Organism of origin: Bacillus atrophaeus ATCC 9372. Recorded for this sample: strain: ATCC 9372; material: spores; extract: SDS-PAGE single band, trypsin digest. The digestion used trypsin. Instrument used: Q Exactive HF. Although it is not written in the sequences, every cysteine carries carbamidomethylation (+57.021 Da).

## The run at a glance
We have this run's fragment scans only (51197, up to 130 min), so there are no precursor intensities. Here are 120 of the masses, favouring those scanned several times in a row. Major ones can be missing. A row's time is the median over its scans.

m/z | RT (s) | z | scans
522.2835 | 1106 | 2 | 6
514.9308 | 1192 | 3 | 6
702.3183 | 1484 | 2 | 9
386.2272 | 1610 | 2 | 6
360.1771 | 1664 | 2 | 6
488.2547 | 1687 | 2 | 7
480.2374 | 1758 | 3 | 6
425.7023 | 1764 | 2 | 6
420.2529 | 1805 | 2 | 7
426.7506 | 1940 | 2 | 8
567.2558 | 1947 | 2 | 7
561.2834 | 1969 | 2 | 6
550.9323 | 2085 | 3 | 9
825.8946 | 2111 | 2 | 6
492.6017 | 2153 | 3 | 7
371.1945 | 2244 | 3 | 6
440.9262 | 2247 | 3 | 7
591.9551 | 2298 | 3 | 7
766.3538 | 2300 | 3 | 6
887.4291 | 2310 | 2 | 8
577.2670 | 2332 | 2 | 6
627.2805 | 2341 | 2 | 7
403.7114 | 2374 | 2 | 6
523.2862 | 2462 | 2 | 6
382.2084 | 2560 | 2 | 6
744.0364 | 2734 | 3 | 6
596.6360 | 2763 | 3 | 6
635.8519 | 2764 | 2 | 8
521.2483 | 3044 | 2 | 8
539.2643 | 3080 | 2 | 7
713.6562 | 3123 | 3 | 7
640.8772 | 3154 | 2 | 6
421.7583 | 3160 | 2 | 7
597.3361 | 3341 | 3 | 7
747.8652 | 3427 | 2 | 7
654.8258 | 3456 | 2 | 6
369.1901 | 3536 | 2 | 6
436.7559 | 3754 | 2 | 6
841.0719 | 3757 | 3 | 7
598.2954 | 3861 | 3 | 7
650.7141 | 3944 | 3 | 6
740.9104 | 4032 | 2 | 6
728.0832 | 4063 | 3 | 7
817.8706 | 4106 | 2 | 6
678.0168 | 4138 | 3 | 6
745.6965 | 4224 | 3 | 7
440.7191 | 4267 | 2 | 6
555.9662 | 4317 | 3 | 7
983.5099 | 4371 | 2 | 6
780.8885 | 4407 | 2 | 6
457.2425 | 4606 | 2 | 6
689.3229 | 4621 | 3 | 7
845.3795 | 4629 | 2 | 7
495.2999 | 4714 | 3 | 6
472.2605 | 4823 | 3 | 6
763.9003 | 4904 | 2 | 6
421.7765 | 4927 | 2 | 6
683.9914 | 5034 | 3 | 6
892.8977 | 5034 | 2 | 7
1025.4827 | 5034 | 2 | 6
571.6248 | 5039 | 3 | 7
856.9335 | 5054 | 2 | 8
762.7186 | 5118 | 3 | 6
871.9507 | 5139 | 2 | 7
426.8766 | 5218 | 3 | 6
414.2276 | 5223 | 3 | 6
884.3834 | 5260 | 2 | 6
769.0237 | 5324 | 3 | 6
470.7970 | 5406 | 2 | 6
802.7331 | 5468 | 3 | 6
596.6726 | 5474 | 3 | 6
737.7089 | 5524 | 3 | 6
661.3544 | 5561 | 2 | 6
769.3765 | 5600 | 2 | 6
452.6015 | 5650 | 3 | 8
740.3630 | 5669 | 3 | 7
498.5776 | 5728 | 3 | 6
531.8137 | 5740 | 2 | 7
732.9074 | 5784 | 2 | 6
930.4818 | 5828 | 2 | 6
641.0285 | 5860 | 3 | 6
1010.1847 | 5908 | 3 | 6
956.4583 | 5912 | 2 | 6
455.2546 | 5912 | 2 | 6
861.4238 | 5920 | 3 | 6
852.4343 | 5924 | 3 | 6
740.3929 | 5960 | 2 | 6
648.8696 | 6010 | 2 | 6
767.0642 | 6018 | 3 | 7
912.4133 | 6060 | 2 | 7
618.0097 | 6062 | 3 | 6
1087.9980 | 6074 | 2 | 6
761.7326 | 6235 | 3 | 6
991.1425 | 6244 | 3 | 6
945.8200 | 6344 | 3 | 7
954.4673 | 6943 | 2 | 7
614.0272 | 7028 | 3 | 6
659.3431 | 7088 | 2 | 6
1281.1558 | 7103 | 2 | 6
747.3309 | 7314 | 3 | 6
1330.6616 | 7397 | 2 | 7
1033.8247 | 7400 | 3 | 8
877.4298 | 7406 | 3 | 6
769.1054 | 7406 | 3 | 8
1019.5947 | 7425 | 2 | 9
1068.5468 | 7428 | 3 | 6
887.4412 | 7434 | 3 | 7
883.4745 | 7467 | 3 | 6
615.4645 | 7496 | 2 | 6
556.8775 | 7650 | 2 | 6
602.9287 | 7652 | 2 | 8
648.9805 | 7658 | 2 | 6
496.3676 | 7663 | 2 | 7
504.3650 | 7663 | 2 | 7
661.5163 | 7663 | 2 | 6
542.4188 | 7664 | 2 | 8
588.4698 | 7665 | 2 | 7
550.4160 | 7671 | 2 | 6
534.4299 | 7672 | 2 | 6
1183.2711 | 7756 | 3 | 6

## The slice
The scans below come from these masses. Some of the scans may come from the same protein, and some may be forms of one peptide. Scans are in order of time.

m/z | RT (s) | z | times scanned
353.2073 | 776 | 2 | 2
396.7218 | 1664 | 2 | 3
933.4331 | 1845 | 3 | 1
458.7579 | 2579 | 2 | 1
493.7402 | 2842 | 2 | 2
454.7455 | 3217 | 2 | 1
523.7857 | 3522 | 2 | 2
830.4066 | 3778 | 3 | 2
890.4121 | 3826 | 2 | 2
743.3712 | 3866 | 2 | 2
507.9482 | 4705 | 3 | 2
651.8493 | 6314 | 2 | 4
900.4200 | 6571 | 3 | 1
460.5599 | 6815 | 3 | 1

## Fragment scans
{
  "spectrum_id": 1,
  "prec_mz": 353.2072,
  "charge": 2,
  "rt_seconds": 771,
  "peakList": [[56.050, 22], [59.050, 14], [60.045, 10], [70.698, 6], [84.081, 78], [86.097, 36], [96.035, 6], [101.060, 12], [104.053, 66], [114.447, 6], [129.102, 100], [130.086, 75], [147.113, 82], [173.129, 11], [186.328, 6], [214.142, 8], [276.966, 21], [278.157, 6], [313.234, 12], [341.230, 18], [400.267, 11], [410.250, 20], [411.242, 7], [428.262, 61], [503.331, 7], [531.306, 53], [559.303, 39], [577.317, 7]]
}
Peak annotations: -
Suggested sequence: unknown

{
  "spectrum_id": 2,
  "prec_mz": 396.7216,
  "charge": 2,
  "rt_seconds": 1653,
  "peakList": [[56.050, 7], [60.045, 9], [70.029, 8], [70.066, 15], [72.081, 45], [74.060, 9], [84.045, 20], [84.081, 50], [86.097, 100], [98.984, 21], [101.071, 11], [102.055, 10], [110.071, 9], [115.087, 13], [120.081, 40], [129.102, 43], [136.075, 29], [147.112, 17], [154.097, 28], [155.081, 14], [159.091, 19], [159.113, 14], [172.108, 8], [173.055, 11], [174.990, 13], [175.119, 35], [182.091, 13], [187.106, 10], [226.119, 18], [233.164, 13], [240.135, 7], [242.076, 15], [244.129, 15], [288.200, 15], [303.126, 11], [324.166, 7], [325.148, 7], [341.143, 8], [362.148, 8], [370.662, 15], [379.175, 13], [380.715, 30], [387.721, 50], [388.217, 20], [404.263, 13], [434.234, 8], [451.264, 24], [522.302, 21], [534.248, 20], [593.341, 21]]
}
Peak annotations: 175.119 is y1 | 288.200 is y2 | 451.264 is y3 | 522.302 is y4 | 593.341 is y5 | 434.234 is y3-NH3 | 182.091 is b2-H2O | 324.166 is b4-H2O | 325.148 is b4-NH3 | 101.071 is a1 | 172.108 is a2 | 387.721 is p-H2O 2+ | 84.045 is immonium Q-NH3 | 86.097 is immonium L/I | 136.075 is immonium Y
Suggested sequence: QAAAYIR
Probability: 99%
Protein: Large ribosomal subunit protein bL17 (rplQ, A0ABN3ZHH9)

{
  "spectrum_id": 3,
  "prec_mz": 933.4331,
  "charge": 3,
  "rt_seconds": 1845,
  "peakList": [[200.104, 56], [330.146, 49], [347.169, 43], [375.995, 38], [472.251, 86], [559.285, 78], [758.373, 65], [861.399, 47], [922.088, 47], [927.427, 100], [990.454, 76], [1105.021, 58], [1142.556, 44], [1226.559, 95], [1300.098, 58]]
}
Peak annotations: 472.251 is y4 | 559.285 is y5 | 758.373 is y7 | 1142.556 is y10 | 990.454 is y17 2+ | 1105.021 is y19 2+ | 1226.559 is y22 2+ | 1300.098 is y23 2+ | 200.104 is b2 | 347.169 is b3 | 330.146 is b3-NH3 | 927.427 is p-H2O 3+
Suggested sequence: QAFGGETQTQQQSHQQQQQASPAER
Probability: 90%
Protein: YhcM (BATR1942_02170, A0ABM5LU36)

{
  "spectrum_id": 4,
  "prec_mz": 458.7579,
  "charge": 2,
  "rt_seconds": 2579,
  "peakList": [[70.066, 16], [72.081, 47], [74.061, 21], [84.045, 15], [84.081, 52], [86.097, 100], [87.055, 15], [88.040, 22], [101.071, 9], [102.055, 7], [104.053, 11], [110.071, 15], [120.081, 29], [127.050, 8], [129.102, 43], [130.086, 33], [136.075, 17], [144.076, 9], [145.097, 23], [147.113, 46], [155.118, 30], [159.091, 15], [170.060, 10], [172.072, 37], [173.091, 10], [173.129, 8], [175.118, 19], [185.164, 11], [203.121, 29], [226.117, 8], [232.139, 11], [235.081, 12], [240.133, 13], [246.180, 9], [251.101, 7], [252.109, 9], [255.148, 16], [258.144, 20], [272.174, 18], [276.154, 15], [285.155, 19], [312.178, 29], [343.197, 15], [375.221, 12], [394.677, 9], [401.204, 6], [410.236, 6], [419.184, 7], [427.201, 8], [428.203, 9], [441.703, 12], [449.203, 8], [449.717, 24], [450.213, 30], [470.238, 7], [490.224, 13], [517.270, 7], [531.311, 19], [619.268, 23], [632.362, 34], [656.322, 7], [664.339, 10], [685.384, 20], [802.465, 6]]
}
Peak annotations: 147.113 is y1 | 276.154 is y2 | 375.221 is y3 | 531.311 is y5 | 632.362 is y6 | 802.465 is y8 | 172.072 is b2 | 285.155 is b3 | 129.102 is y1-H2O | 130.086 is y1-NH3 | 258.144 is y2-H2O | 87.055 is a1 | 144.076 is a2 | 72.081 is immonium V | 74.061 is immonium T | 84.045 is immonium E-H2O | 84.081 is immonium K-NH3 | 86.097 is immonium L/I | 102.055 is immonium E
Suggested sequence: NGLTGVVEK
Probability: 99%
Protein: DUF2187 domain-containing protein (BATR1942_04655, A0ABM5LVB8)

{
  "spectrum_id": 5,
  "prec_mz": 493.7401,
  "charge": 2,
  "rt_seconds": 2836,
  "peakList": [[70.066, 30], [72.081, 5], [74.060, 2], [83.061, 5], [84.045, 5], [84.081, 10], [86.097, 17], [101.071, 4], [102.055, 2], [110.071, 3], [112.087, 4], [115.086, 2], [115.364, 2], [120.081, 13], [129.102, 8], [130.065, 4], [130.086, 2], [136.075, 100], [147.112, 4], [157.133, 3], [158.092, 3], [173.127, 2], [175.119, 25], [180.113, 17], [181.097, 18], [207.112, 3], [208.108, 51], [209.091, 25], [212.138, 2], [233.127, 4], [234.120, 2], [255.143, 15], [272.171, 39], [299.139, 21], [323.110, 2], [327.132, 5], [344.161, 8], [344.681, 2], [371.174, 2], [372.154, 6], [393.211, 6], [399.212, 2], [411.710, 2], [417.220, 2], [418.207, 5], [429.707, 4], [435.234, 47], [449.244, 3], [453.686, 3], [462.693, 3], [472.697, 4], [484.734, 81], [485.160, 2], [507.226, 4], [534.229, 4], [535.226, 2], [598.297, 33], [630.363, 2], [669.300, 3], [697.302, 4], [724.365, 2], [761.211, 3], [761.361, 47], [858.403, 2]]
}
Peak annotations: -
Suggested sequence: unassigned

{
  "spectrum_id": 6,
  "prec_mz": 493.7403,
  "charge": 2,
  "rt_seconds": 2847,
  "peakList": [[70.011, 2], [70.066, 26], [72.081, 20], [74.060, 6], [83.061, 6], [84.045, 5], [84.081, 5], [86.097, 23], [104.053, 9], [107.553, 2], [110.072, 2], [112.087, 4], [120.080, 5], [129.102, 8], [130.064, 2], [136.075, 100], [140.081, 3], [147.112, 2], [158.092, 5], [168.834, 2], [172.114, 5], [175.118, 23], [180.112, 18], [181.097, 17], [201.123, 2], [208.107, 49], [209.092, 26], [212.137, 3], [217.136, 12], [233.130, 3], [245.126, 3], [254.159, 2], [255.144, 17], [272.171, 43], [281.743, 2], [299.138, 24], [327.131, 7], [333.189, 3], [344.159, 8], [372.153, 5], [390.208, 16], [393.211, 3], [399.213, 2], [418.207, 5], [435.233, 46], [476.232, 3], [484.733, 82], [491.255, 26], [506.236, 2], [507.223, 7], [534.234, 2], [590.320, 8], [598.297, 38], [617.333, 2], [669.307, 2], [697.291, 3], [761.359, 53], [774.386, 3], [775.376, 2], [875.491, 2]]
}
Peak annotations: -
Suggested sequence: unidentified
Some peaks fit a peptide that may have been co-isolated: MLNDKTAIVTGASR [z=3] - 175.118 is y1 | 333.189 is y3 | 390.208 is y4 | 491.255 is y5 | 774.386 is b7 | 875.491 is y9

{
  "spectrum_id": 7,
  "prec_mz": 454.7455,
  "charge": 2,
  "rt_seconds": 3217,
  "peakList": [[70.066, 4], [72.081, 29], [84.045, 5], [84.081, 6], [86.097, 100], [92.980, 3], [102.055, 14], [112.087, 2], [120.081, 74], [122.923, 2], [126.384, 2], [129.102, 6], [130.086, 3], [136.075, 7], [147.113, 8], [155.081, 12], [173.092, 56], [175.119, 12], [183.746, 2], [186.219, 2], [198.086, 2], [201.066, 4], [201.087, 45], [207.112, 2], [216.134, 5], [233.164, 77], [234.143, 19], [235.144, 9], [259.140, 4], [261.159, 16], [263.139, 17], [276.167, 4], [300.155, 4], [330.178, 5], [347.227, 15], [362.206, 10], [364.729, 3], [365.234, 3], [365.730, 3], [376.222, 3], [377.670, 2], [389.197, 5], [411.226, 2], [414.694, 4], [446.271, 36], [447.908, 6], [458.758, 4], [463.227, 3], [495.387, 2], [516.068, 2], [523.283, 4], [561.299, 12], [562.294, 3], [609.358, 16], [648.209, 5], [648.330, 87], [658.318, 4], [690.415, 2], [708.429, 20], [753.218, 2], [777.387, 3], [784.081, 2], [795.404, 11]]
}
Peak annotations: 175.119 is y1 | 276.167 is y2 | 446.271 is y4 | 561.299 is y5 | 648.330 is y6 | 795.404 is y7 | 261.159 is b2 | 562.294 is b5 | 259.140 is y2-NH3 | 777.387 is y7-H2O | 389.197 is y7-H2O 2+ | 330.178 is b3-H2O | 233.164 is a2 | 155.081 is internal AT-H2O | 173.092 is internal AT | 72.081 is immonium V | 86.097 is immonium L/I | 112.087 is immonium R-NH3 | 120.081 is immonium F
Suggested sequence: LFSDVATR
Probability: 99%
Protein: Large ribosomal subunit protein bL17 (rplQ, A0ABN3ZHH9)
Probable second peptide in the scan: AEVYVLSK [z=2] - 147.113 is y1 | 201.087 is b2 | 234.143 is y2 | 300.155 is b3 | 347.227 is y3 | 609.358 is y5 | 708.429 is y6

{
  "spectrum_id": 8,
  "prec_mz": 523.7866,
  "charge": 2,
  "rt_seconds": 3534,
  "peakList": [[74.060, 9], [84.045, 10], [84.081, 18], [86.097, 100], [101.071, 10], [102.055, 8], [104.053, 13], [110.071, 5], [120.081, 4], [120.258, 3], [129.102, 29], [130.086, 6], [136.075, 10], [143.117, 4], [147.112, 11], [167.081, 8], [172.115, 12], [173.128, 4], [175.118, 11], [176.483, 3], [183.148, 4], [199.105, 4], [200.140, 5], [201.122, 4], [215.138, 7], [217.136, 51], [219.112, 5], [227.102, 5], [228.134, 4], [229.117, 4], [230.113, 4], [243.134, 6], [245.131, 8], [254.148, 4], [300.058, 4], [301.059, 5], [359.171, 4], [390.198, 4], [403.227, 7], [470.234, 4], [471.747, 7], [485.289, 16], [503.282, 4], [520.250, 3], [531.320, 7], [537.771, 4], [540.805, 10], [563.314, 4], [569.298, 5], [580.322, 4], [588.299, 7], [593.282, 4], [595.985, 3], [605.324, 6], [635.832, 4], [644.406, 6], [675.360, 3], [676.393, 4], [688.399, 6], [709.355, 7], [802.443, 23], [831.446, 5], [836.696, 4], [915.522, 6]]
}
Peak annotations: 147.112 is y1 | 688.399 is y6 | 802.443 is y7 | 915.522 is y8 | 245.131 is b2 | 359.171 is b3 | 129.102 is y1-H2O | 130.086 is y1-NH3 | 217.136 is a2 | 470.234 is internal NLQN | 84.045 is immonium Q-NH3 | 84.081 is immonium K-NH3 | 86.097 is immonium L/I | 101.071 is immonium Q | 104.053 is immonium M
Suggested sequence: MINLQNVSK
Probability: 98%
Protein: Methionine ABC transporter (ATP-binding protein) (BATR1942_14295, A0ABM5M171)

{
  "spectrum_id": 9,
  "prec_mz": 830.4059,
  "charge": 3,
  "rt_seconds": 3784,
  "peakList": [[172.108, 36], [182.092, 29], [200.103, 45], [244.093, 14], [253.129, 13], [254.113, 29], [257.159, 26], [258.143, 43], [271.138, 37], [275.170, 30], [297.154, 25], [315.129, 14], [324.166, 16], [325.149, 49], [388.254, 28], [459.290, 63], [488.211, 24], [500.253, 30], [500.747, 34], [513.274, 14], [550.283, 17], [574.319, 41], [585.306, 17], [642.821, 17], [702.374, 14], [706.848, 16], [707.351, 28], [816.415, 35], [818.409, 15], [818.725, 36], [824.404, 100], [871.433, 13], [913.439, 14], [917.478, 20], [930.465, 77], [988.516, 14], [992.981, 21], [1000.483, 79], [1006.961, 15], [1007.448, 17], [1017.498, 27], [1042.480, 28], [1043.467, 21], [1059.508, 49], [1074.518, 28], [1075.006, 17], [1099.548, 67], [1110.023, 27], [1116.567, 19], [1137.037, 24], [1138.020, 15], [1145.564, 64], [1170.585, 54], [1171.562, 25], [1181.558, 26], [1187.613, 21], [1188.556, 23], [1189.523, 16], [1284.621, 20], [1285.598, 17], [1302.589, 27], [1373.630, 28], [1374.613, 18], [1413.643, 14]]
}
Peak annotations: 275.170 is y2 | 388.254 is y3 | 459.290 is y4 | 574.319 is y5 | 702.374 is y6 | 816.415 is y7 | 930.465 is y8 | 1059.508 is y9 | 1188.556 is y10 | 1302.589 is y11 | 1373.630 is y12 | 992.981 is y17 2+ | 1074.518 is y18 2+ | 1110.023 is y19 2+ | 1145.564 is y20 2+ | 200.103 is b2 | 271.138 is b3 | 1017.498 is b9 | 1116.567 is b10 | 1187.613 is b11 | 257.159 is y2-H2O | 258.143 is y2-NH3 | 913.439 is y8-NH3 | 1042.480 is y9-NH3 | 1137.037 is y20-NH3 2+ | 182.092 is b2-H2O | 253.129 is b3-H2O | 254.113 is b3-NH3 | 324.166 is b4-H2O | 325.149 is b4-NH3 | 488.211 is b5-NH3 | 871.433 is b8-NH3 | 1000.483 is b9-NH3 | 500.253 is b9-H2O 2+ | 500.747 is b9-NH3 2+ | 1099.548 is b10-NH3 | 550.283 is b10-NH3 2+ | 1170.585 is b11-NH3 | 585.306 is b11-H2O 2+ | 1284.621 is b12-NH3 | 642.821 is b12-NH3 2+ | 706.848 is b13-H2O 2+ | 707.351 is b13-NH3 2+ | 1006.961 is b18-H2O 2+ | 1007.448 is b18-NH3 2+ | 172.108 is a2 | 824.404 is p-H2O 3+ | 244.093 is internal NE | 315.129 is internal ANE | 513.274 is internal IRNE
Suggested sequence: QAAAYIRNEVANEENNQDALQK
Probability: 99%
Protein: Large ribosomal subunit protein bL17 (rplQ, A0ABN3ZHH9)

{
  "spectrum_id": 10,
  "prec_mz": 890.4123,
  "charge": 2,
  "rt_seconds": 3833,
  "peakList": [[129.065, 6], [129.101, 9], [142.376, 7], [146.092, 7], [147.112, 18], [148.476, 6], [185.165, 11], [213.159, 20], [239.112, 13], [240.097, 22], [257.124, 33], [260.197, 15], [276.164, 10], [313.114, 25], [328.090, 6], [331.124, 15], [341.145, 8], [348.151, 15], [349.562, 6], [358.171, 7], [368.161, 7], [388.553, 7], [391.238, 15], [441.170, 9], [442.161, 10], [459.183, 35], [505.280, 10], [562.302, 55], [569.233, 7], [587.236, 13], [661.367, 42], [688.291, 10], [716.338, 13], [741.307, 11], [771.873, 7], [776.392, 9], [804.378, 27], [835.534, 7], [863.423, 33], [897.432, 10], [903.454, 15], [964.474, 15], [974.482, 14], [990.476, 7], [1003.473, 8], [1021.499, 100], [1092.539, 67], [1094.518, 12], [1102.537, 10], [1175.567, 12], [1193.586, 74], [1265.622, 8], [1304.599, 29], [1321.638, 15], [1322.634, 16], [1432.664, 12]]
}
Peak annotations: 147.112 is y1 | 260.197 is y2 | 391.238 is y3 | 505.280 is y4 | 562.302 is y5 | 661.367 is y6 | 776.392 is y7 | 863.423 is y8 | 964.474 is y9 | 1021.499 is y10 | 1092.539 is y11 | 1193.586 is y12 | 1321.638 is y13 | 331.124 is b3 | 459.183 is b4 | 587.236 is b5 | 688.291 is b6 | 129.101 is y1-H2O | 1003.473 is y10-H2O | 1175.567 is y12-H2O | 1304.599 is y13-NH3 | 1432.664 is y14-NH3 | 716.338 is y14-H2O 2+ | 313.114 is b3-H2O | 441.170 is b4-H2O | 442.161 is b4-NH3 | 569.233 is b5-H2O | 741.307 is b7-H2O | 129.065 is internal AG | 257.124 is internal QQ | 358.171 is internal QQT | 1322.634 is y13 isotope
Suggested sequence: DSQQQTAGTSDVGNMIK
Probability: 99%
Protein: YhcM (BATR1942_02170, A0ABM5LU36)

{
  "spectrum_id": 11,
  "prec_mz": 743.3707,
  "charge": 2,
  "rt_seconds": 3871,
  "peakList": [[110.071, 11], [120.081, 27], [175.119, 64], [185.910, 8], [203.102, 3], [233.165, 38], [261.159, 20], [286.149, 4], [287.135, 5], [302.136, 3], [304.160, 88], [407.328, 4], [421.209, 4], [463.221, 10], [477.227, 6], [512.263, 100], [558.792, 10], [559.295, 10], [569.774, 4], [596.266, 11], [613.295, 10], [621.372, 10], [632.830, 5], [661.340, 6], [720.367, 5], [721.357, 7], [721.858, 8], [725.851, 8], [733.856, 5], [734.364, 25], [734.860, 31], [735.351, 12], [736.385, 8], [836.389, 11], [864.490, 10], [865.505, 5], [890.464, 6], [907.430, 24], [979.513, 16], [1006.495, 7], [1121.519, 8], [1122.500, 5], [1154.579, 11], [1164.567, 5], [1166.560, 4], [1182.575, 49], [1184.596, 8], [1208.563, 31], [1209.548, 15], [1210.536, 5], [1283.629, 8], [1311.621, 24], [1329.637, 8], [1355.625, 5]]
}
Peak annotations: 175.119 is y1 | 304.160 is y2 | 596.266 is y4 | 512.263 is y8 2+ | 569.774 is y9 2+ | 613.295 is y10 2+ | 261.159 is b2 | 463.221 is b4 | 734.364 is b7 | 890.464 is b8 | 1182.575 is b10 | 1311.621 is b11 | 286.149 is y2-H2O | 287.135 is y2-NH3 | 836.389 is y6-NH3 | 907.430 is y7-NH3 | 1006.495 is y8-NH3 | 1121.519 is y9-NH3 | 1208.563 is y10-NH3 | 1355.625 is y11-NH3 | 1164.567 is b10-H2O | 233.165 is a2 | 1154.579 is a10 | 1283.629 is a11 | 734.860 is p-NH3 2+ | 302.136 is internal SDV | 120.081 is immonium F
Suggested sequence: LFSDVATRYEER
Probability: 99%
Protein: Large ribosomal subunit protein bL17 (rplQ, A0ABN3ZHH9)

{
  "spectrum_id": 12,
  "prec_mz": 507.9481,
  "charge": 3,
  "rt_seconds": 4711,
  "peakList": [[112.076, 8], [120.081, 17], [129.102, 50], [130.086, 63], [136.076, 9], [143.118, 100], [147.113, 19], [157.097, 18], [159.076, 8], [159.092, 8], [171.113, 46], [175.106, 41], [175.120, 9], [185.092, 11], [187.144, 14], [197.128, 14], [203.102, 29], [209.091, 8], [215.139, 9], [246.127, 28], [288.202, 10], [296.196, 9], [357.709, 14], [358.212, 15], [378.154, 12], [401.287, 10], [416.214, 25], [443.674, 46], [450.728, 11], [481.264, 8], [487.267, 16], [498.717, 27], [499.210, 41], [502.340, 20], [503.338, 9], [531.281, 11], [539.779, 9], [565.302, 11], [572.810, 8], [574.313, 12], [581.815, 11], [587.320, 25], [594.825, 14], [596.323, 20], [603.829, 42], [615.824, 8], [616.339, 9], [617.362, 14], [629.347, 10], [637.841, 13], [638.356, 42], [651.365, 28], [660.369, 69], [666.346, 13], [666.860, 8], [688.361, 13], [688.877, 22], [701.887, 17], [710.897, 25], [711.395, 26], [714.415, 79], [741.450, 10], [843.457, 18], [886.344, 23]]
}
Peak annotations: 175.120 is y1 | 574.313 is y4 | 594.825 is y10 2+ | 651.365 is y11 2+ | 714.415 is b7 | 136.076 is immonium Y
Suggested sequence: GYIPVIAHPERNR
Probability: 35%
Protein: Tyrosine-protein phosphatase (BATR1942_16045, A0ABN3ZGS6), if the peptide is right

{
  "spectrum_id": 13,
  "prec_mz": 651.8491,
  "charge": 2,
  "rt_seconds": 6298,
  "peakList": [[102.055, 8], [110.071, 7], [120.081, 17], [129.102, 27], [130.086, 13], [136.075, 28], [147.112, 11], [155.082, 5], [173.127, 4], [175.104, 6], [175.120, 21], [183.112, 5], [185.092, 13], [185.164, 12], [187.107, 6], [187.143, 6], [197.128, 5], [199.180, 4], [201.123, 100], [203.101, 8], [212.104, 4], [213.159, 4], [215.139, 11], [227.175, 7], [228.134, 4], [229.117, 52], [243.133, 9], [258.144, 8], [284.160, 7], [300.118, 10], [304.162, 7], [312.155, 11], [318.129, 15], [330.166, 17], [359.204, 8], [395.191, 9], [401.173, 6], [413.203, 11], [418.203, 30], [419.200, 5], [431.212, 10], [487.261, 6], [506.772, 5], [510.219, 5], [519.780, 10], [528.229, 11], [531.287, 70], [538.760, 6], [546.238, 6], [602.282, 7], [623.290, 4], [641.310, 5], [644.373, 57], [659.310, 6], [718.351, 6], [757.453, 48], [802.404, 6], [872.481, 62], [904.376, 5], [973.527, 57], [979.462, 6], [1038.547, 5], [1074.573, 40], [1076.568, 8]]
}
Peak annotations: 175.120 is y1 | 304.162 is y2 | 418.203 is y3 | 531.287 is y4 | 644.373 is y5 | 757.453 is y6 | 872.481 is y7 | 973.527 is y8 | 1074.573 is y9 | 229.117 is b2 | 330.166 is b3 | 431.212 is b4 | 546.238 is b5 | 401.173 is y3-NH3 | 312.155 is b3-H2O | 413.203 is b4-H2O | 528.229 is b5-H2O | 641.310 is b6-H2O | 201.123 is a2 | 185.092 is internal TT-H2O | 187.143 is internal LT-CO | 197.128 is internal LT-H2O | 199.180 is internal LI-CO | 203.101 is internal TT | 215.139 is internal LT | 227.175 is internal LI | 228.134 is internal IN | 300.118 is internal TTD-H2O | 318.129 is internal TTD | 102.055 is immonium E
Suggested sequence: DLTTDLIINER
Probability: 99%
Protein: Large ribosomal subunit protein bL17 (rplQ, A0ABN3ZHH9)

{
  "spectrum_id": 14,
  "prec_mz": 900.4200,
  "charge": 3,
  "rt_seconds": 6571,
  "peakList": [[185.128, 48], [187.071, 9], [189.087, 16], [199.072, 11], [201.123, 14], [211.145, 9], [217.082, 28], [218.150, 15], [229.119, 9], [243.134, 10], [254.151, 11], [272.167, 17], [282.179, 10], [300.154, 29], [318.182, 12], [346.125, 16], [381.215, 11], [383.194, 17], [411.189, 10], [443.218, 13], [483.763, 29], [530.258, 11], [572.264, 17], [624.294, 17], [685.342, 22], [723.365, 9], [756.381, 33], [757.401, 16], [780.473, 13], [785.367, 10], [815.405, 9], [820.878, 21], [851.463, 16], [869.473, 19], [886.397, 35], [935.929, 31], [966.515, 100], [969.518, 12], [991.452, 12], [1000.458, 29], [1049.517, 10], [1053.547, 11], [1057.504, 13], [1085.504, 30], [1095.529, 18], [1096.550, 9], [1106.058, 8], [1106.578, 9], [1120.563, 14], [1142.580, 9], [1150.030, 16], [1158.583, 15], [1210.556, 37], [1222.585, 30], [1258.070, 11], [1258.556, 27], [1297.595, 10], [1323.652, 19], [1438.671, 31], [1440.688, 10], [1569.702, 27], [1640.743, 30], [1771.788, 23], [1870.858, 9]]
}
Peak annotations: 218.150 is y2 | 381.215 is y3 | 624.294 is y5 | 723.365 is y6 | 851.463 is y7 | 1095.529 is y9 | 1210.556 is y10 | 1323.652 is y11 | 1438.671 is y12 | 1569.702 is y13 | 785.367 is y13 2+ | 1640.743 is y14 | 820.878 is y14 2+ | 1771.788 is y15 | 886.397 is y15 2+ | 1870.858 is y16 | 935.929 is y16 2+ | 1000.458 is y17 2+ | 1085.504 is y19 2+ | 1150.030 is y20 2+ | 1258.070 is y22 2+ | 185.128 is b2 | 201.123 is y2-NH3 | 991.452 is y17-H2O 2+ | 254.151 is b3-H2O | 383.194 is b4-H2O | 187.071 is internal EG | 189.087 is internal SE-CO | 199.072 is internal SE-H2O | 217.082 is internal SE | 229.119 is internal EV | 243.134 is internal LE | 300.154 is internal EGL | 346.125 is internal SEE
Suggested sequence: ALSEEGLEVMAMDIDEDKVNEYAK
Probability: 99%
Protein: Potassium uptake protein (BATR1942_05020, A0ABM5LVR9)

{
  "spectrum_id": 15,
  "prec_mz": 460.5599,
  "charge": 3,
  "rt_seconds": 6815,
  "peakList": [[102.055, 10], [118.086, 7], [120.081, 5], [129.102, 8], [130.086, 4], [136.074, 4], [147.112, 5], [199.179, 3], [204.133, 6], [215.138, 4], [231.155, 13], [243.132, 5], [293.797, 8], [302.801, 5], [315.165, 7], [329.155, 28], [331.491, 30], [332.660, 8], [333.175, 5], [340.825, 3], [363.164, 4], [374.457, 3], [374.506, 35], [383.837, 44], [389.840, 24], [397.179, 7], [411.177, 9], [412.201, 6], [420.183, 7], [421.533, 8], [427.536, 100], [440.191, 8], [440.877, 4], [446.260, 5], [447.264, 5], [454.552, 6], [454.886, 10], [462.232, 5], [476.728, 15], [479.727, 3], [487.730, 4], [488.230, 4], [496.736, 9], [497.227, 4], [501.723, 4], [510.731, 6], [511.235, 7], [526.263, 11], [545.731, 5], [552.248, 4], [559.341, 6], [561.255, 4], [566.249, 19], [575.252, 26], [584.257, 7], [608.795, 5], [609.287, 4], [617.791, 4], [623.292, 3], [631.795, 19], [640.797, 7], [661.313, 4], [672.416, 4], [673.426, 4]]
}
Peak annotations: 118.086 is y1 | 329.155 is b3 | 575.252 is b11 2+ | 631.795 is b12 2+ | 440.191 is b5-NH3 | 566.249 is b11-H2O 2+ | 454.552 is p-H2O 3+ | 454.886 is p-NH3 3+
Suggested sequence: RGDGAPMAIIELV with a calcium ion in place of two protons (+37.947 Da) (unlocalised)
Probability: 25%
Protein: Large ribosomal subunit protein bL17 (rplQ, A0ABN3ZHH9), if the peptide is right

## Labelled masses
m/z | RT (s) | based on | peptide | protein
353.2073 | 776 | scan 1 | unlabelled | -
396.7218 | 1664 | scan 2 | QAAAYIR | rplQ
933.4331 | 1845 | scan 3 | QAFGGETQTQQQSHQQQQQASPAER | YhcM (A0ABM5LU36)
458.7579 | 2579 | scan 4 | NGLTGVVEK | DUF2187 domain-containing protein (A0ABM5LVB8)
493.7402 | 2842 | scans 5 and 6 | unlabelled | -
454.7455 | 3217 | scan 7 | LFSDVATR | rplQ
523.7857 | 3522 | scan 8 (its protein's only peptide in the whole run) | MINLQNVSK | Methionine ABC transporter (ATP-binding protein) (A0ABM5M171) (rests on one peptide)
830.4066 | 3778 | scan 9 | QAAAYIRNEVANEENNQDALQK | rplQ
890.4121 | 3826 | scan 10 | DSQQQTAGTSDVGNMIK | YhcM (A0ABM5LU36)
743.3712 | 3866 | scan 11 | LFSDVATRYEER | rplQ
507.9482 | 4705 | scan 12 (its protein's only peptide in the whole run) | GYIPVIAHPERNR (only a guess) | Tyrosine-protein phosphatase (A0ABN3ZGS6), if the peptide is right (rests on one peptide)
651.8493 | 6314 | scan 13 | DLTTDLIINER | rplQ
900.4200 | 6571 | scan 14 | ALSEEGLEVMAMDIDEDKVNEYAK | Potassium uptake protein (A0ABM5LVR9)
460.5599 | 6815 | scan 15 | RGDGAPMAIIELV plus a calcium ion in place of two protons (+37.947 Da), site not determined (only a guess) | rplQ, if the peptide is right

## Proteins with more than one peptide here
- Scans 2, 7, 9, 11 and 13: 5 peptides of Large ribosomal subunit protein bL17 (rplQ, A0ABN3ZHH9). These scans cover residues 19-29 and 61-94 of its 120 residues. Scan 15 may belong here too.
- Scans 3 and 10: 2 peptides of YhcM (BATR1942_02170, A0ABM5LU36). These scans cover residues 51-92 of its 128 residues.